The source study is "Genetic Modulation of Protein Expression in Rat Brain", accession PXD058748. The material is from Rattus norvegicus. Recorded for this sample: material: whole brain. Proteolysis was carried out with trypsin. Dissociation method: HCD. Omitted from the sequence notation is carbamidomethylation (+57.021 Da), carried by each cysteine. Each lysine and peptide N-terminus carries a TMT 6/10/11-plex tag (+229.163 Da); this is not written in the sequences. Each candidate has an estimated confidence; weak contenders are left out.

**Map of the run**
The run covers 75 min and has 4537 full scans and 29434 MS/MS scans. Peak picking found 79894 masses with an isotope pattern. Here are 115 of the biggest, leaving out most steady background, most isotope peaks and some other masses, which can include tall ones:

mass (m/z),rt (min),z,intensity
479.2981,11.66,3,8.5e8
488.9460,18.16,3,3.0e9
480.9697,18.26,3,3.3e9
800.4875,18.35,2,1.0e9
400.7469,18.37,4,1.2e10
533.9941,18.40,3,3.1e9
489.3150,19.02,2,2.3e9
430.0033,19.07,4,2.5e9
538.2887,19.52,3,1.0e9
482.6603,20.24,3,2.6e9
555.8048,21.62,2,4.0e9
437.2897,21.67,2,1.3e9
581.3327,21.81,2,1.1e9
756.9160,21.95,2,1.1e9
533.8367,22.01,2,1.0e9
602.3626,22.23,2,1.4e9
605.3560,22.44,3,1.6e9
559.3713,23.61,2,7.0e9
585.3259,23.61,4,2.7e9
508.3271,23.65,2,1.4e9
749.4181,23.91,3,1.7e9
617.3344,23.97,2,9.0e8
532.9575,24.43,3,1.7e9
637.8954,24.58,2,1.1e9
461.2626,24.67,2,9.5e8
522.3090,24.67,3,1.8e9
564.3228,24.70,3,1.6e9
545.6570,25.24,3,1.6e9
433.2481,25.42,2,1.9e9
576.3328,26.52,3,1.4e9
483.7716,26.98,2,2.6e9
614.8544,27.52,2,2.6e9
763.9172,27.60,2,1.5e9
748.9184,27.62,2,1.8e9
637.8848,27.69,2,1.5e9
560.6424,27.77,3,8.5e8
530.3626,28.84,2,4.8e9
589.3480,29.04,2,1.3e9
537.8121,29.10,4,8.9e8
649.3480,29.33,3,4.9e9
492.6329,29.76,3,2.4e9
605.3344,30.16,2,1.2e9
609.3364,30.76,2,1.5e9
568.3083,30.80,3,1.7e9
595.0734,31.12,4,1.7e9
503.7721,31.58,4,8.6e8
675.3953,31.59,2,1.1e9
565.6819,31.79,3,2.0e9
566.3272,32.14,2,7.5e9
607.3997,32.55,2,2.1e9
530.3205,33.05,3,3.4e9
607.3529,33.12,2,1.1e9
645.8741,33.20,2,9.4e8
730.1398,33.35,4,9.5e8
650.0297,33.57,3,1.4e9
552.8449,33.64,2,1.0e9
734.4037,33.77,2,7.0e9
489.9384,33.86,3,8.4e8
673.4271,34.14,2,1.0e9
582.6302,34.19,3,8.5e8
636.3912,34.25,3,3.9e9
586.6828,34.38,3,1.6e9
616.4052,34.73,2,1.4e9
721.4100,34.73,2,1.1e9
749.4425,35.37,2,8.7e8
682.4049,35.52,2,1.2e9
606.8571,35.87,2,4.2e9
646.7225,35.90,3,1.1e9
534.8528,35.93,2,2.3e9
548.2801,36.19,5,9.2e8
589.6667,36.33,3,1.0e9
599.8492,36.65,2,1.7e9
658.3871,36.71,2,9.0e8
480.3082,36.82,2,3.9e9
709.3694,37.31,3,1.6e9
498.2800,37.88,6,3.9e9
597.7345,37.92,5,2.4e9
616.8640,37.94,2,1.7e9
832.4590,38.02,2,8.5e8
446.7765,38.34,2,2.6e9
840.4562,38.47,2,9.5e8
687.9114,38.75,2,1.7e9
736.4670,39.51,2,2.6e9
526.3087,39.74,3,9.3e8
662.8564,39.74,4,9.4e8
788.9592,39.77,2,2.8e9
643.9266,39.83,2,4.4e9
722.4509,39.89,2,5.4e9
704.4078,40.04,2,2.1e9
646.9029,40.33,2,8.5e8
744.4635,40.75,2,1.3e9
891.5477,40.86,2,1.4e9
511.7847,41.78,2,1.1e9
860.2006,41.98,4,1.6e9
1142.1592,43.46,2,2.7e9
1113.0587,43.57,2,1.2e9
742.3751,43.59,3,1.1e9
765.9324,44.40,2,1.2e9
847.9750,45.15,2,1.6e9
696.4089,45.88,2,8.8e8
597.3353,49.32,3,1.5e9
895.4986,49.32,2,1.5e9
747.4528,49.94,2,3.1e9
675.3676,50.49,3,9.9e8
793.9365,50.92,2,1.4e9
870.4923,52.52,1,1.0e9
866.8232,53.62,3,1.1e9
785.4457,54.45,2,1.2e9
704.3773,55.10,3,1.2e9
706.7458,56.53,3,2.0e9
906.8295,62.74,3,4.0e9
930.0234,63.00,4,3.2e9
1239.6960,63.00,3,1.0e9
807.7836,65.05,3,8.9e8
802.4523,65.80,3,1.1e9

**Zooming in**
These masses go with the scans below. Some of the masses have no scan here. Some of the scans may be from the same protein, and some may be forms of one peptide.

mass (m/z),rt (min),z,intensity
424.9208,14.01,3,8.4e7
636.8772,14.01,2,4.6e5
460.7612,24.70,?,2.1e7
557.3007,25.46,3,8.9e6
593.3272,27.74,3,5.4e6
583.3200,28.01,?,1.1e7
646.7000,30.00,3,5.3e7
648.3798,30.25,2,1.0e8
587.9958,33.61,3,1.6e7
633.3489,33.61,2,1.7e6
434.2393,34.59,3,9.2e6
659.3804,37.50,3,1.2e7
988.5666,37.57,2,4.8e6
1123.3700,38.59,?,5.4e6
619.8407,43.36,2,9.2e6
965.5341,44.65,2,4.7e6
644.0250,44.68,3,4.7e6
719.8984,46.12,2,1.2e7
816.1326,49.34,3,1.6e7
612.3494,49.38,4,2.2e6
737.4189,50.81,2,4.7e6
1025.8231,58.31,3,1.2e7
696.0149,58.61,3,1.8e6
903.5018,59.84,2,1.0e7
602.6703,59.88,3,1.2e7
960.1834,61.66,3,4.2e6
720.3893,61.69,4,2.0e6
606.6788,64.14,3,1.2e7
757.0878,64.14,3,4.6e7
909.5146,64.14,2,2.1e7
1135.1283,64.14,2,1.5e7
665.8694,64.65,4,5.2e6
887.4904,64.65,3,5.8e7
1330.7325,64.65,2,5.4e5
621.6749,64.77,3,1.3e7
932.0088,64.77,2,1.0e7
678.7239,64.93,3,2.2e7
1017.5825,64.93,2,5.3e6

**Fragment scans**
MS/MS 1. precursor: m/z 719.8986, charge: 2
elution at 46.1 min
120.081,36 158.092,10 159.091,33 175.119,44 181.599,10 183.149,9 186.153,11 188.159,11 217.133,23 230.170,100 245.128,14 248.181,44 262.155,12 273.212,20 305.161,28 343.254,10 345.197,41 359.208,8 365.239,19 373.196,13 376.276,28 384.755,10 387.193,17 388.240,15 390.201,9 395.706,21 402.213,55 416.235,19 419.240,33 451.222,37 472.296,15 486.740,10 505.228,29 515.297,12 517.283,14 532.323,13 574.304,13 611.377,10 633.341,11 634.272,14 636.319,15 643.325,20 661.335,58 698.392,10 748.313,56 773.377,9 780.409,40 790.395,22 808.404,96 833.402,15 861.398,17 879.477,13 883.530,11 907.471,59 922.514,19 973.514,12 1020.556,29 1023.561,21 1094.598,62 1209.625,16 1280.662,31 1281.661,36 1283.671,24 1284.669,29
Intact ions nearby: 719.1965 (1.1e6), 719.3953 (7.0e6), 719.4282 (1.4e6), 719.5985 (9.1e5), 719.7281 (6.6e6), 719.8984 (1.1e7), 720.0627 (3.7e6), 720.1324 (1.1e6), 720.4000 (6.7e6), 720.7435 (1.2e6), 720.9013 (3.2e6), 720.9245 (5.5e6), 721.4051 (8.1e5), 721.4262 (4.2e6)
Annotated peaks:
* 175.119 = y1 +R
* 419.240 = y3 +PF
* 532.323 = y4 +L
* 922.514 = y8
* 1023.561 = y9 +T
* 1094.598 = y10 +A
* 345.197 = b1 +D
* 416.235 = b2 +A
* 517.283 = b3 +T
* 574.304 = b4 +G
* 661.335 = b5 +S
* 808.404 = b6 +F
* 907.471 = b7 +V
* 1020.556 = b8 +L
* 158.092 = y1-17
* 305.161 = y2-17
* 402.213 = y3-17
* 515.297 = y4-17
* 643.325 = b5-18
* 790.395 = b6-18
* 388.240 = a2
* 633.341 = a5
* 780.409 = a6
* 879.477 = a7
* 217.133 = internal-PF-28
* 245.128 = internal-PF
* 120.081 = Imm-F
* 230.170 = intact tag
Shortlist:
  DATGSFVLPFR | firm, 99%
Protein: Guanine nucleotide exchange factor C9orf72 homolog (C9orf72, Q66HC3)

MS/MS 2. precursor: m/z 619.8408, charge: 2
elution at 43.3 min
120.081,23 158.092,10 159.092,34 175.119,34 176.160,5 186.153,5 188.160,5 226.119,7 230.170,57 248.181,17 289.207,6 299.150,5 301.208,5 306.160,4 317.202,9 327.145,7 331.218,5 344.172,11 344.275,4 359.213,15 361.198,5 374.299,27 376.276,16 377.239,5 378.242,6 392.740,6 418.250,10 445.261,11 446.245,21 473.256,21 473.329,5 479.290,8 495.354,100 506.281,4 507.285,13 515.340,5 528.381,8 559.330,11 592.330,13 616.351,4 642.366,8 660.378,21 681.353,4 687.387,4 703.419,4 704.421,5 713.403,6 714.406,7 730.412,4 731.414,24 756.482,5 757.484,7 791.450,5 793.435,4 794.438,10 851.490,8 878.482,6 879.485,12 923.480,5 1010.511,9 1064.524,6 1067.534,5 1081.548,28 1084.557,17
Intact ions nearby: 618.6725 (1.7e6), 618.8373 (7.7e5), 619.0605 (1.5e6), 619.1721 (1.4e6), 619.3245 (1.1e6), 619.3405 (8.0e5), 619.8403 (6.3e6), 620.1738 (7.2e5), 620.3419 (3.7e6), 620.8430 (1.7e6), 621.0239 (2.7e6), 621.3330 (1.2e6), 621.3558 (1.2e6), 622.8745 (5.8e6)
Annotated peaks:
* 175.119 = y1 +R
* 361.198 = y2 +W
* 793.435 = y6
* 317.202 = b1 +S
* 446.245 = b2 +E
* 559.330 = b3 +L
* 660.378 = b4 +T
* 731.414 = b5 +A
* 878.482 = b6 +F
* 158.092 = y1-17
* 344.172 = y2-17
* 642.366 = b4-18
* 713.403 = b5-18
* 289.207 = a1
* 418.250 = a2
* 703.419 = a5
* 120.081 = Imm-F
* 159.092 = Imm-W
* 230.170 = intact tag
Shortlist:
  SELTAFWR | firm, 99%
Protein: Guanine nucleotide exchange factor C9orf72 homolog (C9orf72, Q66HC3)

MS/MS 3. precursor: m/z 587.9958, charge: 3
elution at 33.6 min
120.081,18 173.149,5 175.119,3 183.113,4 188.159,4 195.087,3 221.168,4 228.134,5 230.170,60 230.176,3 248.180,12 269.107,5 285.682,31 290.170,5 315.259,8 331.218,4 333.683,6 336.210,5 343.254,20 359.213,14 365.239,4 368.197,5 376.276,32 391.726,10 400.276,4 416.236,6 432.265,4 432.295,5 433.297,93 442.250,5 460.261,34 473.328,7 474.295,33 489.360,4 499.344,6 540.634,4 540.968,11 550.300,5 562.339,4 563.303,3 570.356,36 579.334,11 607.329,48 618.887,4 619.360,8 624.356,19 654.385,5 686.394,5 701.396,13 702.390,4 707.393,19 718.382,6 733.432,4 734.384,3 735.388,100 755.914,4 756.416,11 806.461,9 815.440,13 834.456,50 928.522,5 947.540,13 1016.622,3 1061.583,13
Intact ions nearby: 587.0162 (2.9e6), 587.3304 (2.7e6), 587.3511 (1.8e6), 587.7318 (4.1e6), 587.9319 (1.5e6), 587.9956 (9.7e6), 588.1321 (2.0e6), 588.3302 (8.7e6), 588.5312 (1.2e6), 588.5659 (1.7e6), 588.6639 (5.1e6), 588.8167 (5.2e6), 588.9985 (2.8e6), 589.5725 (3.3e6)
Annotated peaks:
* 376.276 = y1 +K
* 433.297 = y2 +G
* 570.356 = y3 +H
* 285.682 = y3^2
* 701.396 = y4 +M
* 815.440 = y5 +N
* 928.522 = y6 +L
* 702.390 = y10^2
* 359.213 = b1 +E
* 460.261 = b2 +T
* 607.329 = b3 +F
* 735.388 = b4 +Q
* 834.456 = b5 +V
* 947.540 = b6 +L
* 1061.583 = b7 +N
* 442.250 = b2-18
* 331.218 = a1
* 432.265 = a2
* 579.334 = a3
* 707.393 = a4
* 806.461 = a5
* 195.087 = internal-HG
* 228.134 = internal-QV
* 269.107 = internal-MH
* 120.081 = Imm-F
* 230.170 = intact tag
Shortlist:
  ETFQVLNMHGK | firm, 99%
Protein: Transcription elongation factor SPT5 (Supt5h, A0A8I5ZR84)

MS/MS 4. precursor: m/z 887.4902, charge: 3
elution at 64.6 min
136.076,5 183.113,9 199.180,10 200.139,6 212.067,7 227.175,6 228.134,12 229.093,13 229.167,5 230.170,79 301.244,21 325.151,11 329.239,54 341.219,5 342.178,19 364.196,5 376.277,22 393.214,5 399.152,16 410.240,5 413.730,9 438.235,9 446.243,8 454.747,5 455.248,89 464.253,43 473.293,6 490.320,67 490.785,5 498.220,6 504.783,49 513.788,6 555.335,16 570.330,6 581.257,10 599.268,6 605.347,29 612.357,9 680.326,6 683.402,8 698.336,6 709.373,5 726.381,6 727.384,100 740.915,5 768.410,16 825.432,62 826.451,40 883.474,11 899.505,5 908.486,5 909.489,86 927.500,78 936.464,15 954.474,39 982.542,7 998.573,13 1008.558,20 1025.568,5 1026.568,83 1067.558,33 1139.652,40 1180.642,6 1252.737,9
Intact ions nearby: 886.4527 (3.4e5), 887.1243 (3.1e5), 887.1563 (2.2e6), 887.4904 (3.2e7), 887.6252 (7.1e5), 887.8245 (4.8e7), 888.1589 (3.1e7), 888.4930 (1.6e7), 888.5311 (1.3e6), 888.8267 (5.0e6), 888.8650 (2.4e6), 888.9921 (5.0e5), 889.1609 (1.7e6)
Annotated peaks:
* 376.277 = y1 +K
* 490.320 = y2 +N
* 605.347 = y3 +D
* 768.410 = y4 +Y
* 825.432 = y5 +G
* 954.474 = y6 +E
* 1067.558 = y7 +L
* 1180.642 = y8 +L
* 329.239 = b1 +V
* 555.335 = b3 +PE
* 612.357 = b4 +G
* 727.384 = b5 +D
* 826.451 = b6 +V
* 927.500 = b7 +T
* 1026.568 = b8 +V
* 1139.652 = b9 +I
* 1252.737 = b10 +L
* 473.293 = y2-17
* 936.464 = y6-18
* 709.373 = b5-18
* 909.489 = b7-18
* 1008.558 = b8-18
* 301.244 = a1
* 899.505 = a7
* 998.573 = a8
* 199.180 = internal-IL-28
* 200.139 = internal-LN-28
* 227.175 = internal-IL
* 228.134 = internal-LN
* 229.093 = internal-NN
* 341.219 = internal-ILN
* 342.178 = internal-LNN
* 399.152 = internal-PEGD
* 498.220 = internal-PEGDV
* 599.268 = internal-PEGDVT
* 136.076 = Imm-Y
* 230.170 = intact tag
Shortlist:
  VPEGDVTVILNNLLEGYDNK | firm, 99%
Protein: Gamma-aminobutyric acid receptor subunit gamma-2 (Gabrg2, P18508)

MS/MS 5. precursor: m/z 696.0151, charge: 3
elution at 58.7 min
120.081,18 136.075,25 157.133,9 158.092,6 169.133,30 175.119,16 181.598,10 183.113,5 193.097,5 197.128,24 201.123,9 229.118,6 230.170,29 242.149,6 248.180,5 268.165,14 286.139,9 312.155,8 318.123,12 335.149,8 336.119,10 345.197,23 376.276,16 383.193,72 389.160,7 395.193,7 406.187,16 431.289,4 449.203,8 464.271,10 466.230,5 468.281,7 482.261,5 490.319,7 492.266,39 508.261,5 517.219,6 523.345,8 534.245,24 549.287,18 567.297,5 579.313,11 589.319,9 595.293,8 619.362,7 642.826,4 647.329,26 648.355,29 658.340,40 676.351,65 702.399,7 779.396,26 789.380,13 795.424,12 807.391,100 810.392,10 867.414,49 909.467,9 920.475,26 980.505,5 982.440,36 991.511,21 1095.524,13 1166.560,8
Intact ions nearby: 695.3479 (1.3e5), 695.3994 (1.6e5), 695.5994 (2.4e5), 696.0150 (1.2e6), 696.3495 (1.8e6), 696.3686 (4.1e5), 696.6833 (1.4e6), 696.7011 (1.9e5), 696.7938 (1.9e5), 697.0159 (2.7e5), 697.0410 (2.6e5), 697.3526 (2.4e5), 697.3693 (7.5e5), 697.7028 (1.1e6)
Annotated peaks:
* 175.119 = y1 +R
* 335.149 = y2 +C
* 406.187 = y3 +A
* 534.245 = y4 +Q
* 647.329 = y5 +I
* 810.392 = y6 +Y
* 867.414 = y7 +G
* 982.440 = y8 +D
* 1095.524 = y9 +L
* 1166.560 = y10 +A
* 345.197 = b1 +D
* 492.266 = b2 +F
* 589.319 = b3 +P
* 676.351 = b4 +S
* 807.391 = b5 +M
* 920.475 = b6 +L
* 991.511 = b7 +A
* 158.092 = y1-17
* 318.123 = y2-17
* 389.160 = y3-17
* 517.219 = y4-17
* 658.340 = b4-18
* 789.380 = b5-18
* 464.271 = a2
* 648.355 = a4
* 779.396 = a5
* 201.123 = internal-LD-28
* 229.118 = internal-LD
* 242.149 = internal-IQ
* 286.139 = internal-LDG
* 336.119 = internal-DGY
* 449.203 = internal-LDGY
* 120.081 = Imm-F
* 136.075 = Imm-Y
* 230.170 = intact tag
Shortlist:
  DFPSMLALDGYIQACR | firm, 99%
Protein: Claudin 10 (Predicted), isoform CRA_a (Cldn10, A6HUG9)

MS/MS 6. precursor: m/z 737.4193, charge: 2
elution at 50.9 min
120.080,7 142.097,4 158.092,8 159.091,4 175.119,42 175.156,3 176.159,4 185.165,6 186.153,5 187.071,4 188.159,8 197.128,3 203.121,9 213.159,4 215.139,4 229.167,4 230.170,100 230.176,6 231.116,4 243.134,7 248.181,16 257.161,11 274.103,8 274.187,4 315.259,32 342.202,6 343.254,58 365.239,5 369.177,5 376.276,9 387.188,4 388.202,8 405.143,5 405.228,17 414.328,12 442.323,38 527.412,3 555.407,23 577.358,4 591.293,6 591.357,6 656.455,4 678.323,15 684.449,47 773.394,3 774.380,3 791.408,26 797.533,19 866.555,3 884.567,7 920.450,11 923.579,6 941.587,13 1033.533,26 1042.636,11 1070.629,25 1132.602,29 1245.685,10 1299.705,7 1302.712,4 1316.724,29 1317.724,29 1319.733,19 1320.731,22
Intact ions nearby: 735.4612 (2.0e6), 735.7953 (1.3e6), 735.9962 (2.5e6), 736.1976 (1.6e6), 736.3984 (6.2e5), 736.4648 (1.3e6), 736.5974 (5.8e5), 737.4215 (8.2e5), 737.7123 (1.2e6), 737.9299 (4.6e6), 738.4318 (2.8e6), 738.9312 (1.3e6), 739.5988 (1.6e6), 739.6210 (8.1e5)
Annotated peaks:
* 175.119 = y1 +R
* 274.187 = y2 +V
* 591.293 = y5 +DMA
* 442.323 = b2 +VL
* 555.407 = b3 +L
* 684.449 = b4 +E
* 158.092 = y1-17
* 257.161 = y2-17
* 387.188 = y7-17^2
* 414.328 = a2
* 527.412 = a3
* 656.455 = a4
* 230.170 = intact tag
Shortlist:
  VLLEAQDMAVR | fair, 70%
  LVLEAQDMAVR | speculative, 5%
Protein: Large ribosomal subunit protein uL22m (Mrpl22, P0C2C0), if the peptide is right

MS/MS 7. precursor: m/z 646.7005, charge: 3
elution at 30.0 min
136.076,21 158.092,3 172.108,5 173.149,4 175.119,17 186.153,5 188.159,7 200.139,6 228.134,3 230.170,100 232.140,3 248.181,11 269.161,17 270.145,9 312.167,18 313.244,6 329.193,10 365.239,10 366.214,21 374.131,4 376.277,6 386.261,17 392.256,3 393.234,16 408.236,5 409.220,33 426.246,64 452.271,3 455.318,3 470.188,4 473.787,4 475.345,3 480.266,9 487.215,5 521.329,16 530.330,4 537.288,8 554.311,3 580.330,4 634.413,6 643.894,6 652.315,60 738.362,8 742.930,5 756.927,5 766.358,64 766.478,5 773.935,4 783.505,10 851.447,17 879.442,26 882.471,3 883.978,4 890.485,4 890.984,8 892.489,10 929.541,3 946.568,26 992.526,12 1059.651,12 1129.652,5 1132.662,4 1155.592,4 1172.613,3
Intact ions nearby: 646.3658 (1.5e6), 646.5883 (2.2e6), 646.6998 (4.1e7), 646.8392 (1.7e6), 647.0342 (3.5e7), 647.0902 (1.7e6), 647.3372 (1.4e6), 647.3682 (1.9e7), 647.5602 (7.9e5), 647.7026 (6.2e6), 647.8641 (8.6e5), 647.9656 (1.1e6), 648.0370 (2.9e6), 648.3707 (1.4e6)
Annotated peaks:
* 175.119 = y1 +R
* 232.140 = y2 +G
* 329.193 = y3 +P
* 426.246 = y4 +P
* 783.505 = y5 +K
* 392.256 = y5^2
* 946.568 = y6 +Y
* 473.787 = y6^2
* 1059.651 = y7 +I
* 530.330 = y7^2
* 643.894 = y9^2 +NL
* 393.234 = b1 +Y
* 480.266 = b2 +S
* 537.288 = b3 +G
* 652.315 = b4 +D
* 766.358 = b5 +N
* 879.442 = b6 +L
* 992.526 = b7 +I
* 1155.592 = b8 +Y
* 756.927 = b9^2 +K
* 158.092 = y1-17
* 312.167 = y3-17
* 408.236 = y4-18
* 409.220 = y4-17
* 766.478 = y5-17
* 929.541 = y6-17
* 365.239 = a1
* 452.271 = a2
* 738.362 = a5
* 851.447 = a6
* 200.139 = internal-NL-28
* 228.134 = internal-NL
* 374.131 = internal-SGDN
* 455.318 = internal-KP
* 521.329 = internal-YK
* 634.413 = internal-IYK
* 136.076 = Imm-Y
* 230.170 = intact tag
Shortlist:
  YSGDNLIYKPPGR | firm, 99%
Protein: Endoplasmic reticulum resident protein 44 (Erp44, A6KJF6)

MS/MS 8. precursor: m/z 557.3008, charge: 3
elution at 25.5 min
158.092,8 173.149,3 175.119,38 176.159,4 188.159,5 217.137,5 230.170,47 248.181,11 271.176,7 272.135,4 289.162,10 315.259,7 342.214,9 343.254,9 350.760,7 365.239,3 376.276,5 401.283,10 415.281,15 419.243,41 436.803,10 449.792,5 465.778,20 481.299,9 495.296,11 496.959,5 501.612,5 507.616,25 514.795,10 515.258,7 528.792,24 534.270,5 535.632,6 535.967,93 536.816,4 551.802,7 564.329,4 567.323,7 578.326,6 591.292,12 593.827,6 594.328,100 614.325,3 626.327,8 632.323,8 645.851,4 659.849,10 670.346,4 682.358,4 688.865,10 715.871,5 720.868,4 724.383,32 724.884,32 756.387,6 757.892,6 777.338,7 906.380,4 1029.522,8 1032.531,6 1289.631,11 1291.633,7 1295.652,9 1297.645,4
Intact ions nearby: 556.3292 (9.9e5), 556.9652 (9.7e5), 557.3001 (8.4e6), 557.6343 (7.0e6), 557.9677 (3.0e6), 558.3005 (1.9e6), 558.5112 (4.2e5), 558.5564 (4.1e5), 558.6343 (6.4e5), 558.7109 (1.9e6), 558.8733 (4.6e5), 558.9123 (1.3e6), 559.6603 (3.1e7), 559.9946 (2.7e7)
Annotated peaks:
* 175.119 = y1 +R
* 419.243 = y3 +ML
* 534.270 = y4 +D
* 343.254 = b1 +L
* 350.760 = b2^2 +K
* 415.281 = b3^2 +E
* 495.296 = b4^2 +C
* 626.327 = b6^2 +M(ox)D
* 158.092 = y1-17
* 271.176 = y2-17
* 777.338 = y6-64
* 906.380 = y7-64
* 315.259 = a1
* 535.967 = p-64^3
* 230.170 = intact tag
Shortlist:
  LKECM(ox)DMLR | firm, 99%
Protein: Glutaminase kidney isoform, mitochondrial (Gls, P13264)

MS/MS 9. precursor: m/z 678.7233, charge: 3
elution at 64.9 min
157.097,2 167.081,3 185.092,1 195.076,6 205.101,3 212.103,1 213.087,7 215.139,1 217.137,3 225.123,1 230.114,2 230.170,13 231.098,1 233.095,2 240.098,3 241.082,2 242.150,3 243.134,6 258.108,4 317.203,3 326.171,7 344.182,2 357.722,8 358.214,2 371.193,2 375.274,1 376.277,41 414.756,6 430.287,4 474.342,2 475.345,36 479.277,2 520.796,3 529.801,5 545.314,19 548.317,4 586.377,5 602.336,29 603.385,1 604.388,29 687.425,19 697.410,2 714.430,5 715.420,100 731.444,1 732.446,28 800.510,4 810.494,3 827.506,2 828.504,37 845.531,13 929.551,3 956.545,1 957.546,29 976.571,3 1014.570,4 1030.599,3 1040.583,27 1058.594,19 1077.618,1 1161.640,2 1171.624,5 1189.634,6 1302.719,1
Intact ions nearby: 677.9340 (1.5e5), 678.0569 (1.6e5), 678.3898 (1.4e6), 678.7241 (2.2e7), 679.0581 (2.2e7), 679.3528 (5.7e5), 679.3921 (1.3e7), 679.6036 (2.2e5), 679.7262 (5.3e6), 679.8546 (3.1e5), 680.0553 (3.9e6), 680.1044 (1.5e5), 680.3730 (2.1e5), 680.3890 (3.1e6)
Annotated peaks:
* 376.277 = y1 +K
* 475.345 = y2 +V
* 604.388 = y3 +E
* 732.446 = y4 +Q
* 845.531 = y5 +I
* 976.571 = y6 +M
* 1077.618 = y7 +T
* 317.203 = b1 +S
* 430.287 = b2 +L
* 545.314 = b3 +D
* 602.336 = b4 +G
* 715.420 = b5 +L
* 828.504 = b6 +L
* 957.546 = b7 +E
* 1058.594 = b8 +T
* 1189.634 = b9 +M
* 1302.719 = b10 +I
* 586.377 = y3-18
* 714.430 = y4-18
* 357.722 = y4-18^2
* 358.214 = y4-17^2
* 414.756 = y5-17^2
* 697.410 = b5-18
* 810.494 = b6-18
* 1040.583 = b8-18
* 1171.624 = b9-18
* 687.425 = a5
* 800.510 = a6
* 929.551 = a7
* 1030.599 = a8
* 1161.640 = a9
* 205.101 = internal-TM-28
* 213.087 = internal-ET-18
* 215.139 = internal-LE-28
* 225.123 = internal-LE-18
* 230.114 = internal-QE-28
* 231.098 = internal-ET
* 233.095 = internal-TM
* 240.098 = internal-QE-18
* 242.150 = internal-IQ
* 243.134 = internal-LE
* 258.108 = internal-QE
* 326.171 = internal-LET-18
* 344.182 = internal-LET
* 371.193 = internal-IQE
* 230.170 = intact tag
Shortlist:
  SLDGLLETMIQEVK | firm, 99%
Protein: 25/26-hydroxycholesterol 7alpha-hydroxylase (Cyp7b1, A6IHA6)

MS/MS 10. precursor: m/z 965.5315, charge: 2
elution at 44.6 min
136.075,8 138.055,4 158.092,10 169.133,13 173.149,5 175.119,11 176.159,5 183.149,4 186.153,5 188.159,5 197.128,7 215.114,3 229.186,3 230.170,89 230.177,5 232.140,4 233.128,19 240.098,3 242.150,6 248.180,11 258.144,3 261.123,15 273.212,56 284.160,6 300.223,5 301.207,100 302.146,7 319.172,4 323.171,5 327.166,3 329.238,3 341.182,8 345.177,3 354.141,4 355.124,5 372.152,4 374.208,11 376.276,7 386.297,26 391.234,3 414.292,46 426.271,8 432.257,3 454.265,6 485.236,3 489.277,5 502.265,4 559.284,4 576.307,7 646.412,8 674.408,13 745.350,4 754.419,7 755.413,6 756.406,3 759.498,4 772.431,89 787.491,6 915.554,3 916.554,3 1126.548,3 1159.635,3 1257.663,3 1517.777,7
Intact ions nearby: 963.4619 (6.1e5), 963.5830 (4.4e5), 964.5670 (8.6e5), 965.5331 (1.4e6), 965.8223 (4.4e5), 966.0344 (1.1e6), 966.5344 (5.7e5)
Annotated peaks:
* 175.119 = y1 +R
* 232.140 = y2 +G
* 319.172 = y3 +S
* 432.257 = y4 +L
* 489.277 = y5 +G
* 576.307 = y6 +S
* 772.431 = y8 +PV
* 301.207 = b1 +A
* 414.292 = b2 +L
* 674.408 = b4 +PY
* 787.491 = b5 +L
* 915.554 = b6 +Q
* 158.092 = y1-17
* 215.114 = y2-17
* 302.146 = y3-17
* 559.284 = y6-17
* 754.419 = y8-18
* 1126.548 = y11-17
* 273.212 = a1
* 386.297 = a2
* 646.412 = a4
* 759.498 = a5
* 169.133 = internal-PV-28
* 197.128 = internal-PV
* 233.128 = internal-PY-28
* 242.150 = internal-LQ
* 258.144 = internal-SGL
* 261.123 = internal-PY
* 284.160 = internal-PVS
* 341.182 = internal-PVSG
* 345.177 = internal-SGLS
* 372.152 = internal-QQD
* 374.208 = internal-LPY
* 454.265 = internal-PVSGL
* 485.236 = internal-LQQD
* 502.265 = internal-PYLQ
* 745.350 = internal-PYLQQD
* 136.075 = Imm-Y
* 230.170 = intact tag
* 916.554 = b6 M+1
Shortlist:
  ALPYLQQDPVSGLSGR | firm, 99%
Protein: Voltage-dependent R-type calcium channel subunit alpha-1E (Cacna1e, Q07652)

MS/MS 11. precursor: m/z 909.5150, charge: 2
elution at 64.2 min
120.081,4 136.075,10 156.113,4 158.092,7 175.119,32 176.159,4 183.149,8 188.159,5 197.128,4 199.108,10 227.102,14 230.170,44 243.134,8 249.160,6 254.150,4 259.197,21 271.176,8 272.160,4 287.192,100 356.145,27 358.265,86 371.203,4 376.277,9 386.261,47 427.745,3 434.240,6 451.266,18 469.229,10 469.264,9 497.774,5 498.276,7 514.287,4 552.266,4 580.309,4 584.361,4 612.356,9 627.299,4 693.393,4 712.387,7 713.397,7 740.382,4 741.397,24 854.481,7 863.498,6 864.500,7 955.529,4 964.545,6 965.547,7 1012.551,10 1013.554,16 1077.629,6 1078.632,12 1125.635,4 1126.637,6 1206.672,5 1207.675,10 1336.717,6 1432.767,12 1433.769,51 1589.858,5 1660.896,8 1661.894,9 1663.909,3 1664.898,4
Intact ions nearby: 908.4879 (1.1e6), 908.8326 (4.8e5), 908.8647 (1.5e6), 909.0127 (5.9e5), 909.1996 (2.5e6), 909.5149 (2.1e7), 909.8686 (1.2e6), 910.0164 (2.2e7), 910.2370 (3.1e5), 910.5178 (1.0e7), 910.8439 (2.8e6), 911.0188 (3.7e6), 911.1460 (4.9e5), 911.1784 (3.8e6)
Annotated peaks:
* 175.119 = y1 +R
* 451.266 = y3 +YL
* 580.309 = y4 +E
* 693.393 = y5 +L
* 863.498 = y7 +GL
* 964.545 = y8 +T
* 1077.629 = y9 +L
* 1206.672 = y10 +E
* 1432.767 = y12 +PE
* 287.192 = b1 +G
* 386.261 = b2 +V
* 612.356 = b4 +PE
* 741.397 = b5 +E
* 854.481 = b6 +L
* 955.529 = b7 +T
* 1012.551 = b8 +G
* 1125.635 = b9 +L
* 158.092 = y1-17
* 271.176 = y2-17
* 434.240 = y3-17
* 259.197 = a1
* 358.265 = a2
* 584.361 = a4
* 197.128 = internal-VP
* 199.108 = internal-PE-28
* 227.102 = internal-PE
* 243.134 = internal-EL
* 254.150 = internal-LTG-18
* 272.160 = internal-LTG
* 356.145 = internal-PEE
* 469.229 = internal-PEEL
* 627.299 = internal-PEELTG
* 136.075 = Imm-Y
* 230.170 = intact tag
* 864.500 = y7 M+1
* 965.547 = y8 M+1
Shortlist:
  GVPEELTGLLEYLR | firm, 99%
Protein: Transient receptor potential cation channel subfamily V member 2 (Trpv2, Q9WUD2)

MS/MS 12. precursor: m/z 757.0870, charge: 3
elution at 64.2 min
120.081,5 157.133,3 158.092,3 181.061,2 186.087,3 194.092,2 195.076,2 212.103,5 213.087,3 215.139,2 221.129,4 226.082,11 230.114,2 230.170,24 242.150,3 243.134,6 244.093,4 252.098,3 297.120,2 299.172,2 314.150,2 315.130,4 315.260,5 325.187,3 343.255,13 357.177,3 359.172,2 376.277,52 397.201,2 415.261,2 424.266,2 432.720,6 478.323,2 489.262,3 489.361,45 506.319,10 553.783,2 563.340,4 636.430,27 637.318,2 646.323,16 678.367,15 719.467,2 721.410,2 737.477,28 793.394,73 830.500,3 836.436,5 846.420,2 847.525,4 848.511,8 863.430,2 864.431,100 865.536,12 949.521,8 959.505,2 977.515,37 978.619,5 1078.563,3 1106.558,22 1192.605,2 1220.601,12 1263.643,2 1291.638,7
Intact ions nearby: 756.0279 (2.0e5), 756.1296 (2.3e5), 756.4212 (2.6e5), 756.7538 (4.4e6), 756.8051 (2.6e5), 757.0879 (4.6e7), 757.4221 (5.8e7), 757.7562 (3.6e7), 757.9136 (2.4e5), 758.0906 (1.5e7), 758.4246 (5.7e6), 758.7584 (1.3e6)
Annotated peaks:
* 376.277 = y1 +K
* 489.361 = y2 +I
* 636.430 = y3 +F
* 737.477 = y4 +T
* 865.536 = y5 +Q
* 978.619 = y6 +L
* 343.255 = b1 +L
* 506.319 = b2 +Y
* 563.340 = b3 +G
* 678.367 = b4 +D
* 793.394 = b5 +D
* 864.431 = b6 +A
* 977.515 = b7 +L
* 1106.558 = b8 +E
* 1220.601 = b9 +N
* 1291.638 = b10 +A
* 719.467 = y4-18
* 847.525 = y5-18
* 848.511 = y5-17
* 424.266 = y5-18^2
* 846.420 = b6-18
* 959.505 = b7-18
* 315.260 = a1
* 478.323 = a2
* 836.436 = a6
* 949.521 = a7
* 1078.563 = a8
* 1192.605 = a9
* 1263.643 = a10
* 158.092 = internal-NA-28
* 186.087 = internal-NA
* 212.103 = internal-QT-18
* 215.139 = internal-LE-28
* 226.082 = internal-EN-18
* 230.114 = internal-QT
* 242.150 = internal-LQ
* 243.134 = internal-LE
* 244.093 = internal-EN
* 297.120 = internal-ENA-18
* 299.172 = internal-NAL
* 315.130 = internal-ENA
* 357.177 = internal-LEN
* 120.081 = Imm-F
* 230.170 = intact tag
Shortlist:
  LYGDDALENALQTFIK | firm, 99%
Protein: Exportin 7 (Xpo7, F1LQM9)

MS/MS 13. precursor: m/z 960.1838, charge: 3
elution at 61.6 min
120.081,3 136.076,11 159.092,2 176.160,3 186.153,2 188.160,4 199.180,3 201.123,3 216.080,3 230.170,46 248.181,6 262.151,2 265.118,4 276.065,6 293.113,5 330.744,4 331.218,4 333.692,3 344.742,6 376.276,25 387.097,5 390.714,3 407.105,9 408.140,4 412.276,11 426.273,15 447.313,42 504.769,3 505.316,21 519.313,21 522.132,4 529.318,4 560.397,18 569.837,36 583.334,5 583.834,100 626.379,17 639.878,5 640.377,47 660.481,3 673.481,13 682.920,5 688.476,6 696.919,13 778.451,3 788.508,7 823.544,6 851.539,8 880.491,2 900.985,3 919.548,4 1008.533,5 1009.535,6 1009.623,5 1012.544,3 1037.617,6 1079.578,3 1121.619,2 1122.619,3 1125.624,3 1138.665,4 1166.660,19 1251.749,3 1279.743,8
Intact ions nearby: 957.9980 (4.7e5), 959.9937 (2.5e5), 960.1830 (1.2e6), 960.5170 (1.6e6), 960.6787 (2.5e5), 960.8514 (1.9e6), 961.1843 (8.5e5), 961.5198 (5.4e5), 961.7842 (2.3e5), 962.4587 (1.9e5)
Annotated peaks:
* 376.276 = y1 +K
* 447.313 = y2 +A
* 560.397 = y3 +I
* 673.481 = y4 +L
* 788.508 = y5 +D
* 919.548 = y6 +M
* 1079.578 = y7 +C
* 331.218 = b1 +T
* 688.476 = b2 +K
* 344.742 = b2^2
* 851.539 = b3 +Y
* 426.273 = b3^2
* 1037.617 = b4 +W
* 519.313 = b4^2
* 1166.660 = b5 +E
* 583.834 = b5^2
* 1279.743 = b6 +L
* 640.377 = b6^2
* 696.919 = b7^2 +I
* 778.451 = b8^2 +Y
* 660.481 = a2
* 823.544 = a3
* 1009.623 = a4
* 1138.665 = a5
* 1251.749 = a6
* 265.118 = internal-YE-28
* 276.065 = internal-DC
* 293.113 = internal-YE
* 407.105 = internal-DCM
* 408.140 = internal-YED
* 522.132 = internal-DCMD
* 136.076 = Imm-Y
* 159.092 = Imm-W
* 230.170 = intact tag
Shortlist:
  TKYWELIYEDCMDLIAK | firm, 99%
Protein: Citrate synthase, mitochondrial (Cs, Q8VHF5)

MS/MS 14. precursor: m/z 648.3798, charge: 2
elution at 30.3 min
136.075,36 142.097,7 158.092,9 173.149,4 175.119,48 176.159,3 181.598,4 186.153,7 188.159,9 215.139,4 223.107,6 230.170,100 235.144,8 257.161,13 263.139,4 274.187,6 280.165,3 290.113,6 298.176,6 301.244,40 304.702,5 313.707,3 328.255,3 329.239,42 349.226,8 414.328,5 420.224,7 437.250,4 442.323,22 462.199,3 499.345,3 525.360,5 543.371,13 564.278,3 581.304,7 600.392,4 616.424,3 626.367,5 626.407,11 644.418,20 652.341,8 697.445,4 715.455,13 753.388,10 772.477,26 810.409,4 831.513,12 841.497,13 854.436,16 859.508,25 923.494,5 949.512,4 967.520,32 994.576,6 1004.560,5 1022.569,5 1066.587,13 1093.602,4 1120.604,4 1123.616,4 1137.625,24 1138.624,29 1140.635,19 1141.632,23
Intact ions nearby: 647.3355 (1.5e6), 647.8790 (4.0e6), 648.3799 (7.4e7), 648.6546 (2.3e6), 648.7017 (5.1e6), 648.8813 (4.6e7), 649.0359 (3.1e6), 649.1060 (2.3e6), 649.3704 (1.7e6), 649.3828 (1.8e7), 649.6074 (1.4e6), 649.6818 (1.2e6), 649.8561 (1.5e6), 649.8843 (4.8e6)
Annotated peaks:
* 175.119 = y1 +R
* 274.187 = y2 +V
* 437.250 = y3 +Y
* 581.304 = y5 +GS
* 652.341 = y6 +A
* 753.388 = y7 +T
* 854.436 = y8 +T
* 967.520 = y9 +L
* 329.239 = b1 +V
* 442.323 = b2 +L
* 543.371 = b3 +T
* 644.418 = b4 +T
* 715.455 = b5 +A
* 772.477 = b6 +G
* 859.508 = b7 +S
* 1022.569 = b8 +Y
* 158.092 = y1-17
* 257.161 = y2-17
* 420.224 = y3-17
* 564.278 = y5-17
* 949.512 = y9-18
* 525.360 = b3-18
* 626.407 = b4-18
* 697.445 = b5-18
* 841.497 = b7-18
* 1004.560 = b8-18
* 301.244 = a1
* 414.328 = a2
* 616.424 = a4
* 831.513 = a7
* 994.576 = a8
* 215.139 = internal-LT
* 235.144 = internal-YV-28
* 263.139 = internal-YV
* 136.075 = Imm-Y
* 230.170 = intact tag
Shortlist:
  VLTTAGSYVR | firm, 99%
Protein: AP-1 complex subunit gamma (Ap1g1, A0A8I5Y697)

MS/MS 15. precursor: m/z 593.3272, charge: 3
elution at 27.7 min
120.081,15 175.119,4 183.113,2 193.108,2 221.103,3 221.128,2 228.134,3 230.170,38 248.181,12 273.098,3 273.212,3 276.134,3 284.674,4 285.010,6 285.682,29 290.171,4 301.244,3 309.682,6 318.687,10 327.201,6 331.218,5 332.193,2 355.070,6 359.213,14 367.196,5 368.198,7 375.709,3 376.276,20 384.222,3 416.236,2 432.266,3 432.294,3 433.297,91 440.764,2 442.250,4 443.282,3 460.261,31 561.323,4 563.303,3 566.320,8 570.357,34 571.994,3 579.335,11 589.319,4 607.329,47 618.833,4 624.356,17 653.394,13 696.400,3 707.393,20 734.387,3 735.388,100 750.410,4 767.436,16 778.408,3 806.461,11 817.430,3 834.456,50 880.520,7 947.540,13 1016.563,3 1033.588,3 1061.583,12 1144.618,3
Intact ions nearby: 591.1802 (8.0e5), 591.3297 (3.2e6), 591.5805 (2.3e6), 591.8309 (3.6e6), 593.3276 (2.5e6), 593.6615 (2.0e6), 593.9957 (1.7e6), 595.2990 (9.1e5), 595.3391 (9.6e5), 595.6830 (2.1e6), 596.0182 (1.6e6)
Compared with scan 3, the neutral mass is about 15.99 Da heavier. The peaks in common include that scan's b4, b5, b6, b7, y1, y2, y3 and y3^2.
Annotated peaks:
* 376.276 = y1 +K
* 433.297 = y2 +G
* 570.357 = y3 +H
* 285.682 = y3^2
* 359.213 = b1 +E
* 460.261 = b2 +T
* 607.329 = b3 +F
* 735.388 = b4 +Q
* 834.456 = b5 +V
* 947.540 = b6 +L
* 1061.583 = b7 +N
* 653.394 = y4-64
* 767.436 = y5-64
* 880.520 = y6-64
* 442.250 = b2-18
* 589.319 = b3-18
* 817.430 = b5-17
* 1144.618 = b8-64
* 331.218 = a1
* 432.266 = a2
* 579.335 = a3
* 707.393 = a4
* 806.461 = a5
* 1033.588 = a7
* 571.994 = p-64^3
* 228.134 = internal-QV
* 276.134 = internal-FQ
* 327.201 = internal-VLN
* 120.081 = Imm-F
* 230.170 = intact tag
Shortlist:
  ETFQVLNM(ox)HGK | firm, 99%
Protein: Transcription elongation factor SPT5 (Supt5h, A0A8I5ZR84)

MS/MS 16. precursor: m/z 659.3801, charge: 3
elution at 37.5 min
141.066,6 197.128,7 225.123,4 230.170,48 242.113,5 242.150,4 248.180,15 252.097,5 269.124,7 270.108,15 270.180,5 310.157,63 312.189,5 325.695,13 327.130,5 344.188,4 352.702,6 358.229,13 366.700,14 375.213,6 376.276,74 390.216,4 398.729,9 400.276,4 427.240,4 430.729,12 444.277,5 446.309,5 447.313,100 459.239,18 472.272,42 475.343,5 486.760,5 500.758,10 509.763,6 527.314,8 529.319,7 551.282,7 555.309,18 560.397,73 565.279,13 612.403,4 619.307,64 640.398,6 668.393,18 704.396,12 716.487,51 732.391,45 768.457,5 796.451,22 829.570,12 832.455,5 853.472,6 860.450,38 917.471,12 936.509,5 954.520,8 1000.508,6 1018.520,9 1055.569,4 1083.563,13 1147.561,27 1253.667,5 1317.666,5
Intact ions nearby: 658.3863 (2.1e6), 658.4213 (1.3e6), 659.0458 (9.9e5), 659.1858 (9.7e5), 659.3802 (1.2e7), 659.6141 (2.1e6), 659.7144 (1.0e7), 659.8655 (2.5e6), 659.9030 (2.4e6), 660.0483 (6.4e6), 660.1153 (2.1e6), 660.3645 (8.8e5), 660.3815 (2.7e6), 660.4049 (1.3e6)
Annotated peaks:
* 376.276 = y1 +K
* 447.313 = y2 +A
* 560.397 = y3 +L
* 716.487 = y5 +GV
* 829.570 = y6 +I
* 358.229 = b1 +Q
* 472.272 = b2 +N
* 619.307 = b3 +M(ox)
* 732.391 = b4 +L
* 860.450 = b5 +Q
* 917.471 = b6 +G
* 1018.520 = b7 +T
* 1147.561 = b8 +E
* 1317.666 = b10 +IG
* 555.309 = b3-64
* 668.393 = b4-64
* 796.451 = b5-64
* 853.472 = b6-64
* 954.520 = b7-64
* 1000.508 = b7-18
* 1083.563 = b8-64
* 1253.667 = b10-64
* 444.277 = a2
* 704.396 = a4
* 832.455 = a5
* 242.150 = internal-LQ
* 270.180 = internal-IGV
* 230.170 = intact tag
Shortlist:
  QNM(ox)LQGTEIGVLAK | firm, 99%
Protein: GTP:AMP phosphotransferase AK3, mitochondrial (Ak3, A0A8I6G902)

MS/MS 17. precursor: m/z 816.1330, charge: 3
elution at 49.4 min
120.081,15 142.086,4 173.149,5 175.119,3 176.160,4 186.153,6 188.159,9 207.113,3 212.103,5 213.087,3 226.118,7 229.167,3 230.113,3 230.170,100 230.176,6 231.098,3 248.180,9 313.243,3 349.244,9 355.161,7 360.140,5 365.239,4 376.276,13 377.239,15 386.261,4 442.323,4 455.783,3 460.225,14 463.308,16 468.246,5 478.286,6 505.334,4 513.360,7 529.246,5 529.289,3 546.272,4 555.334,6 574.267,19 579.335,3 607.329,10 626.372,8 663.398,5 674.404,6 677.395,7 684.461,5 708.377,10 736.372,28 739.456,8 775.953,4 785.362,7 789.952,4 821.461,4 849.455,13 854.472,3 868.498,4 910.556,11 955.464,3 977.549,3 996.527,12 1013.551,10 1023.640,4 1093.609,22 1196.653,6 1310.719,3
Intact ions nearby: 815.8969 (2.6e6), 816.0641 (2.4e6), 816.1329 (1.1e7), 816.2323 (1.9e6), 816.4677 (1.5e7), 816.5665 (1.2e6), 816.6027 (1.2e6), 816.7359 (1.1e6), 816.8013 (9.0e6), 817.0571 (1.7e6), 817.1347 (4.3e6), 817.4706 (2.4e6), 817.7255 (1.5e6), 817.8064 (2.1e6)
Annotated peaks:
* 376.276 = y1 +K
* 463.308 = y2 +S
* 626.372 = y3 +Y
* 739.456 = y4 +L
* 868.498 = y5 +E
* 1093.609 = y7 +PQ
* 377.239 = b1 +F
* 478.286 = b2 +T
* 607.329 = b3 +E
* 736.372 = b4 +E
* 849.455 = b5 +L
* 996.527 = b6 +F
* 677.395 = b7^2 +K
* 789.952 = b9^2 +PQ
* 854.472 = b10^2 +E
* 349.244 = a1
* 579.335 = a3
* 708.377 = a4
* 821.461 = a5
* 355.161 = internal-PQE
* 360.140 = internal-TEE
* 468.246 = internal-PQEL
* 120.081 = Imm-F
* 230.170 = intact tag
Shortlist:
  FTEELFKPQELYSK | firm, 99%
Protein: Protein OSCP1 (Oscp1, Q4QQS3)

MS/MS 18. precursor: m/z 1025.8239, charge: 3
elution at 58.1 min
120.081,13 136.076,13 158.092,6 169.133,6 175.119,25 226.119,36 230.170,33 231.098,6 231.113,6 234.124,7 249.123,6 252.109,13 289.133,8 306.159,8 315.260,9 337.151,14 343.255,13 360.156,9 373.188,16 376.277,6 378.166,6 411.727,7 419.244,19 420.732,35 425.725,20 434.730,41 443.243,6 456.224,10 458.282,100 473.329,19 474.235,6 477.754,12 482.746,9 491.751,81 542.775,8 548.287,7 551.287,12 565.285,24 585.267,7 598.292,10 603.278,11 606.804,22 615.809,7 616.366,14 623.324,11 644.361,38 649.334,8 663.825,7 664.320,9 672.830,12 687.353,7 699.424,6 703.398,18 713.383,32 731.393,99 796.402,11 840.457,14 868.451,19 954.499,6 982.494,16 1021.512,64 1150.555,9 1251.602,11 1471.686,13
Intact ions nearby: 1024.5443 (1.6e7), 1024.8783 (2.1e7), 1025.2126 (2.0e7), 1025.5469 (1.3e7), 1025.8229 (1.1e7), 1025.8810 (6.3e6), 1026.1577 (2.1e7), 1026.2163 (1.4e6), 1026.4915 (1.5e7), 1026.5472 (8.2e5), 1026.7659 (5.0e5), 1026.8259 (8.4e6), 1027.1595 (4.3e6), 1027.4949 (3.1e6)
Annotated peaks:
* 175.119 = y1 +R
* 306.159 = y2 +M
* 419.244 = y3 +L
* 548.287 = y4 +E
* 649.334 = y5 +T
* 796.402 = y6 +F
* 1021.512 = y8 +PQ
* 1150.555 = y9 +E
* 1251.602 = y10 +T
* 1471.686 = y12 +GY
* 343.255 = b1 +L
* 458.282 = b2 +D
* 644.361 = b3 +W
* 731.393 = b4 +S
* 868.451 = b5 +H
* 434.730 = b5^2
* 982.494 = b6 +N
* 491.751 = b6^2
* 565.285 = b7^2 +F
* 615.809 = b8^2 +T
* 672.830 = b9^2 +N
* 158.092 = y1-17
* 289.133 = y2-17
* 713.383 = b4-18
* 425.725 = b5-18^2
* 482.746 = b6-18^2
* 606.804 = b8-18^2
* 663.825 = b9-18^2
* 664.320 = b9-17^2
* 315.260 = a1
* 616.366 = a3
* 703.398 = a4
* 840.457 = a5
* 954.499 = a6
* 226.119 = internal-PQ
* 231.098 = internal-TE
* 231.113 = internal-FT-18
* 249.123 = internal-FT
* 252.109 = internal-HN
* 360.156 = internal-FTE-18
* 373.188 = internal-PQF
* 378.166 = internal-FTE
* 474.235 = internal-PQFT
* 603.278 = internal-PQFTE
* 120.081 = Imm-F
* 136.076 = Imm-Y
* 230.170 = intact tag
Shortlist:
  LDWSHNFTNM(ox)LGYTEPQFTELMR | firm, 99%
Protein: a variant or close relative of Citrate synthase, mitochondrial (Cs, Q8VHF5)

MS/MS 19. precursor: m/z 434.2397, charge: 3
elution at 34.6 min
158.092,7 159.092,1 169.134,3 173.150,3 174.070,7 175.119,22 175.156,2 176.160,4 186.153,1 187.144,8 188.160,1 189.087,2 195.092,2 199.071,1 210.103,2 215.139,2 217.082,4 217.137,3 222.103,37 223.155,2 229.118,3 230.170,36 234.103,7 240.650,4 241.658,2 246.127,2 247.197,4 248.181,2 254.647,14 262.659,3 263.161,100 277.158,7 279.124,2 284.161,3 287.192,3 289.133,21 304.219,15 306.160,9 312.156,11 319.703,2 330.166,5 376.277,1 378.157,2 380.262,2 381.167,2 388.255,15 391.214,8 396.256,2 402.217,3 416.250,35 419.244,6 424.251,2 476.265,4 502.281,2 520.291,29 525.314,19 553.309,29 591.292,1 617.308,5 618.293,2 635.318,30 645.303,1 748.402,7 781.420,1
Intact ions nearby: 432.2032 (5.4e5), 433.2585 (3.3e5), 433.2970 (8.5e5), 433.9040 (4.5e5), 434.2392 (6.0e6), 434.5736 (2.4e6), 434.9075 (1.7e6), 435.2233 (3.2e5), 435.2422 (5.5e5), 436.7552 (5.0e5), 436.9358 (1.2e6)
Annotated peaks:
* 175.119 = y1 +R
* 306.160 = y2 +M
* 419.244 = y3 +I
* 520.291 = y4 +T
* 635.318 = y5 +D
* 748.402 = y6 +I
* 416.250 = b1 +W
* 553.309 = b2 +H
* 277.158 = b2^2
* 781.420 = b4 +ID
* 391.214 = b4^2
* 158.092 = y1-17
* 289.133 = y2-17
* 402.217 = y3-17
* 502.281 = y4-18
* 617.308 = y5-18
* 618.293 = y5-17
* 388.255 = a1
* 525.314 = a2
* 187.144 = internal-TI-28
* 189.087 = internal-DT-28
* 199.071 = internal-DT-18
* 215.139 = internal-TI
* 217.082 = internal-DT
* 229.118 = internal-ID
* 312.156 = internal-IDT-18
* 330.166 = internal-IDT
* 159.092 = Imm-W
* 230.170 = intact tag
Shortlist:
  WHIDTIMR | firm, 99%
Protein: AP-1 complex subunit gamma (Ap1g1, A0A8I5Y697)

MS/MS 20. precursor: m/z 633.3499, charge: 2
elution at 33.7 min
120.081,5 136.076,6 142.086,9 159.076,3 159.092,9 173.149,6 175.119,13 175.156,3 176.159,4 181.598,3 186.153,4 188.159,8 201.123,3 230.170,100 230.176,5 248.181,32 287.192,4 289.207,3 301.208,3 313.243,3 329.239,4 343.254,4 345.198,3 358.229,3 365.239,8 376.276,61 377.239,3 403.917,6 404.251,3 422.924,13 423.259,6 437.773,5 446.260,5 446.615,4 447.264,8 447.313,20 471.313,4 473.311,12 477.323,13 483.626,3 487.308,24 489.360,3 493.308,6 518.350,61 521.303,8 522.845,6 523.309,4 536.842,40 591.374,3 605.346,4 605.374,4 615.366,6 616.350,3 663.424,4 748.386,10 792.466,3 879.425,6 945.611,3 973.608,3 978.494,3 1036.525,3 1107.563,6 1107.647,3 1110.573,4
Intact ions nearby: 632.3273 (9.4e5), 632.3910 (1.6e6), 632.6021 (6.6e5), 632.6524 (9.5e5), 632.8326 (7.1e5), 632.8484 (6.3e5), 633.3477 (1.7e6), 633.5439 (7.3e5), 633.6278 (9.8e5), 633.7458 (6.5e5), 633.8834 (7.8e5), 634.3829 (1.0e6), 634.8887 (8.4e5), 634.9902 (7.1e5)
Annotated peaks:
* 175.119 = y1 +R
* 748.386 = b5
* 879.425 = b6 +M
* 978.494 = b7 +V
* 289.207 = a1
* 230.170 = intact tag
Shortlist:
  SCTIGMVLR | good, 90%
Protein: protein-serine/threonine phosphatase (Ssh1, A0A8I6B0P9)

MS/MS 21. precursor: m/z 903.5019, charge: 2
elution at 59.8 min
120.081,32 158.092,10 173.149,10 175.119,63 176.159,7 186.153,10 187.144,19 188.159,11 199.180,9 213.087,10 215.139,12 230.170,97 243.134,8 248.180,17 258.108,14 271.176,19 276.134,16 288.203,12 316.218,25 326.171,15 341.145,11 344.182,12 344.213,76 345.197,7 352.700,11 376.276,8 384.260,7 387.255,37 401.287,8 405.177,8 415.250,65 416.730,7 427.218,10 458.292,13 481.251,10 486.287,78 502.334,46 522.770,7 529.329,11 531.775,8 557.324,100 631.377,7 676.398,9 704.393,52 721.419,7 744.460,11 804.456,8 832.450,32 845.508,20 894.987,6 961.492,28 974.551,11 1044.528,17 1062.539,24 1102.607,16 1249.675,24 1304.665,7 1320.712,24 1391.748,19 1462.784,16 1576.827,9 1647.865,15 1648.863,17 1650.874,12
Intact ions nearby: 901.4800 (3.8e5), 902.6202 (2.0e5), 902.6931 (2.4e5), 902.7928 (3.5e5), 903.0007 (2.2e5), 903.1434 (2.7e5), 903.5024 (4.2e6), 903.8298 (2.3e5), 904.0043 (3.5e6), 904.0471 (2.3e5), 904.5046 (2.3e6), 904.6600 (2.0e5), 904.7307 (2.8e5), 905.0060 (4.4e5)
Annotated peaks:
* 175.119 = y1 +R
* 288.203 = y2 +I
* 401.287 = y3 +L
* 502.334 = y4 +T
* 631.377 = y5 +E
* 744.460 = y6 +L
* 845.508 = y7 +T
* 974.551 = y8 +E
* 1102.607 = y9 +Q
* 1249.675 = y10 +F
* 1320.712 = y11 +A
* 1391.748 = y12 +A
* 1462.784 = y13 +A
* 344.213 = b1 +N
* 415.250 = b2 +A
* 486.287 = b3 +A
* 557.324 = b4 +A
* 704.393 = b5 +F
* 832.450 = b6 +Q
* 961.492 = b7 +E
* 1062.539 = b8 +T
* 1304.665 = b10 +LE
* 158.092 = y1-17
* 271.176 = y2-17
* 384.260 = y3-17
* 1044.528 = b8-18
* 316.218 = a1
* 387.255 = a2
* 458.292 = a3
* 529.329 = a4
* 676.398 = a5
* 804.456 = a6
* 894.987 = p-17^2
* 187.144 = internal-TL-28
* 215.139 = internal-TL
* 243.134 = internal-LE
* 258.108 = internal-QE
* 276.134 = internal-FQ
* 326.171 = internal-ETL-18
* 344.182 = internal-ETL
* 405.177 = internal-FQE
* 120.081 = Imm-F
* 230.170 = intact tag
Shortlist:
  NAAAFQETLETLIR | firm, 99%
Protein: Glypican 5 (Gpc5, A0ABK0LRH5)

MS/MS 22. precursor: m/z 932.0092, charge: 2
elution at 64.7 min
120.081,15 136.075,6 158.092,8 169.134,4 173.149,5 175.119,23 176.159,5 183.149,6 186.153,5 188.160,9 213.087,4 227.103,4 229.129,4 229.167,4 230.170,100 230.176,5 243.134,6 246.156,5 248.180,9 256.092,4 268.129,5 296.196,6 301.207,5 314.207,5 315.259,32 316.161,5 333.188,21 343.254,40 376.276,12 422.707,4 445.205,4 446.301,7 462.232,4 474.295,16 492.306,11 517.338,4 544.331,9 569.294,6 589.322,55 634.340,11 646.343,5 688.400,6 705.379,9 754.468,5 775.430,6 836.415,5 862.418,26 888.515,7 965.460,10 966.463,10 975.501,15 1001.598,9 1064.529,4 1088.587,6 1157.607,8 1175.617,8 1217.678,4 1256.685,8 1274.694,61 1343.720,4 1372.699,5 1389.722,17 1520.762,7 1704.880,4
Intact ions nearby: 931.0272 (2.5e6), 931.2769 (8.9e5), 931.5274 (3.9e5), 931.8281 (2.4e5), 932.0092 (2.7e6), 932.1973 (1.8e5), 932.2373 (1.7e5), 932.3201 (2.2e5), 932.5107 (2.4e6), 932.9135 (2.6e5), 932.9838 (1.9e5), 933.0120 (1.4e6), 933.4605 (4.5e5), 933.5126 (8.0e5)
Annotated peaks:
* 175.119 = y1 +R
* 246.156 = y2 +A
* 333.188 = y3 +S
* 462.232 = y4 +E
* 688.400 = y6 +LL
* 775.430 = y7 +S
* 888.515 = y8 +L
* 1001.598 = y9 +I
* 1217.678 = y11 +SE
* 1274.694 = y12 +G
* 1389.722 = y13 +D
* 1520.762 = y14 +M
* 343.254 = b1 +L
* 474.295 = b2 +M
* 589.322 = b3 +D
* 646.343 = b4 +G
* 862.418 = b6 +SE
* 975.501 = b7 +I
* 1088.587 = b8 +L
* 1175.617 = b9 +S
* 158.092 = y1-17
* 229.129 = y2-17
* 316.161 = y3-17
* 445.205 = y4-17
* 1256.685 = y12-18
* 1372.699 = y13-17
* 1157.607 = b9-18
* 315.259 = a1
* 446.301 = a2
* 243.134 = internal-EI
* 296.196 = internal-ILS-18
* 314.207 = internal-ILS
* 230.170 = intact tag
Shortlist:
  LMDGSEILSLLESAR | firm, 99%
Protein: Erythrocyte membrane protein band 4.1-like 3 (Epb41l3, A6KF70)

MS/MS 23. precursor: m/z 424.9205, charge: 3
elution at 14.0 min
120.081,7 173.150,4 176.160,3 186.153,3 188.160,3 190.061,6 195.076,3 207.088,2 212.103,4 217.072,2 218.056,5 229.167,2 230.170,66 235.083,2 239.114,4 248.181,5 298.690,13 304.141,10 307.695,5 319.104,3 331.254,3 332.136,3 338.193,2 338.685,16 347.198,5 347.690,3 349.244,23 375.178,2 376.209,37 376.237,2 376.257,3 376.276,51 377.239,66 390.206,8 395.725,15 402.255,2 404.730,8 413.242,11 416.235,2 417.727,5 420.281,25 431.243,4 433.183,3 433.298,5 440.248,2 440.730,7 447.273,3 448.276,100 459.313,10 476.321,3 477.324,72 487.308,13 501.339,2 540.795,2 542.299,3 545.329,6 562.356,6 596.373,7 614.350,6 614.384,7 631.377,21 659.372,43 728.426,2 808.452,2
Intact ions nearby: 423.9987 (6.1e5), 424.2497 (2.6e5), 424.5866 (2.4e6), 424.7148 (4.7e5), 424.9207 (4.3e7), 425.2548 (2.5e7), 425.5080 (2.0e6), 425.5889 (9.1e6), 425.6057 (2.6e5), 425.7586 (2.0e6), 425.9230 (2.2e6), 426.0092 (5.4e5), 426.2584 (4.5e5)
Annotated peaks:
* 376.276 = y1 +K
* 477.324 = y2 +T
* 614.384 = y3 +H
* 307.695 = y3^2
* 728.426 = y4 +N
* 413.242 = y5^2 +P
* 377.239 = b1 +F
* 448.276 = b2 +A
* 545.329 = b3 +P
* 659.372 = b4 +N
* 459.313 = y2-18
* 596.373 = y3-18
* 298.690 = y3-18^2
* 808.452 = y5-17
* 404.730 = y5-17^2
* 440.248 = y6-17^2
* 390.206 = b5-17^2
* 440.730 = b6-17^2
* 349.244 = a1
* 420.281 = a2
* 631.377 = a4
* 212.103 = internal-PN
* 239.114 = internal-HT
* 120.081 = Imm-F
* 230.170 = intact tag
Shortlist:
  FAPNHTK | firm, 99%
Protein: Erythrocyte membrane protein band 4.1-like 3 (Epb41l3, A6KF70)

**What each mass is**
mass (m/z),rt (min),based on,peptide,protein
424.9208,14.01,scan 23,FAPNHTK,Epb41l3
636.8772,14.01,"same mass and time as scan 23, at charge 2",FAPNHTK,Epb41l3
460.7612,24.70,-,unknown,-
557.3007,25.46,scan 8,LKECM(ox)DMLR,Gls
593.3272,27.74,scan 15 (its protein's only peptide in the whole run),ETFQVLNM(ox)HGK,Supt5h (rests on one peptide)
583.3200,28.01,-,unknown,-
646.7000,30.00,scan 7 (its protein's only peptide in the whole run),YSGDNLIYKPPGR,Erp44 (rests on one peptide)
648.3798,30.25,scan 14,VLTTAGSYVR,Ap1g1
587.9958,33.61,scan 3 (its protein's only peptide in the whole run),ETFQVLNMHGK,Supt5h (rests on one peptide)
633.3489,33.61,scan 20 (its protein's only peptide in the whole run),SCTIGMVLR,Ssh1 (rests on one peptide)
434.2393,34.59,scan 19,WHIDTIMR,Ap1g1
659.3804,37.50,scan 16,QNM(ox)LQGTEIGVLAK,Ak3
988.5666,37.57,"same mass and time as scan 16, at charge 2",QNM(ox)LQGTEIGVLAK,Ak3
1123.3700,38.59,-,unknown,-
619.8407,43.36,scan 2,SELTAFWR,C9orf72
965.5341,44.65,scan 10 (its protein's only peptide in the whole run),ALPYLQQDPVSGLSGR,Cacna1e (rests on one peptide)
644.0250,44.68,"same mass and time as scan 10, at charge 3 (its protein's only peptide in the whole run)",ALPYLQQDPVSGLSGR,Cacna1e (rests on one peptide)
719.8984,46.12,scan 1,DATGSFVLPFR,C9orf72
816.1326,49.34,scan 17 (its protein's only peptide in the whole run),FTEELFKPQELYSK,Oscp1 (rests on one peptide)
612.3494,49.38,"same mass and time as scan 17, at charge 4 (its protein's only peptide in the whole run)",FTEELFKPQELYSK,Oscp1 (rests on one peptide)
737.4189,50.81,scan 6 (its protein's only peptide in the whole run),VLLEAQDMAVR (uncertain),"Mrpl22, if the peptide is right (rests on one peptide)"
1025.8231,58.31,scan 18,LDWSHNFTNM(ox)LGYTEPQFTELMR,a variant or close relative of Cs
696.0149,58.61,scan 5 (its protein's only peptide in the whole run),DFPSMLALDGYIQACR,Cldn10 (rests on one peptide)
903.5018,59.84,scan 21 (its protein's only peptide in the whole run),NAAAFQETLETLIR,Gpc5 (rests on one peptide)
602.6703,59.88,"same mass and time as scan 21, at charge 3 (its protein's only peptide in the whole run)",NAAAFQETLETLIR,Gpc5 (rests on one peptide)
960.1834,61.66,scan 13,TKYWELIYEDCMDLIAK,Cs
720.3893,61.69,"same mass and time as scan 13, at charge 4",TKYWELIYEDCMDLIAK,Cs
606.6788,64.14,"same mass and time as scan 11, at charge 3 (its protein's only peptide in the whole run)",GVPEELTGLLEYLR,Trpv2 (rests on one peptide)
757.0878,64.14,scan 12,LYGDDALENALQTFIK,Xpo7
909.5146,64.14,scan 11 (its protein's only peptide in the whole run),GVPEELTGLLEYLR,Trpv2 (rests on one peptide)
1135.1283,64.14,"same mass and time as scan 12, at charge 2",LYGDDALENALQTFIK,Xpo7
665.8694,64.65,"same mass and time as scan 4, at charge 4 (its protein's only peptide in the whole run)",VPEGDVTVILNNLLEGYDNK,Gabrg2 (rests on one peptide)
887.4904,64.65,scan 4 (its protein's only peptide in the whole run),VPEGDVTVILNNLLEGYDNK,Gabrg2 (rests on one peptide)
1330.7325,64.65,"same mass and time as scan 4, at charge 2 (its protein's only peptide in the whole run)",VPEGDVTVILNNLLEGYDNK,Gabrg2 (rests on one peptide)
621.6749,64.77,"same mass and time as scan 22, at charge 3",LMDGSEILSLLESAR,Epb41l3
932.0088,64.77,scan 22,LMDGSEILSLLESAR,Epb41l3
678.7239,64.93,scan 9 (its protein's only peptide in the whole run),SLDGLLETMIQEVK,Cyp7b1 (rests on one peptide)
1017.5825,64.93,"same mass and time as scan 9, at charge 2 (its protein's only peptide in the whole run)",SLDGLLETMIQEVK,Cyp7b1 (rests on one peptide)

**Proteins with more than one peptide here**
- Scans 1 and 2: 2 peptides of Guanine nucleotide exchange factor C9orf72 homolog (C9orf72, Q66HC3). These scans cover residues 286-296 and 334-341 of its 481 residues.
- Scans 13 and 18: 2 peptides of Citrate synthase, mitochondrial (Cs, Q8VHF5) or of its close relatives.
- Scans 14 and 19: 2 peptides of AP-1 complex subunit gamma (Ap1g1, A0A8I5Y697). These scans cover residues 445-462 of its 850 residues.
- Scans 22 and 23: 2 peptides of Erythrocyte membrane protein band 4.1-like 3 (Epb41l3, A6KF70). These scans cover residues 258-264 and 808-822 of its 1105 residues.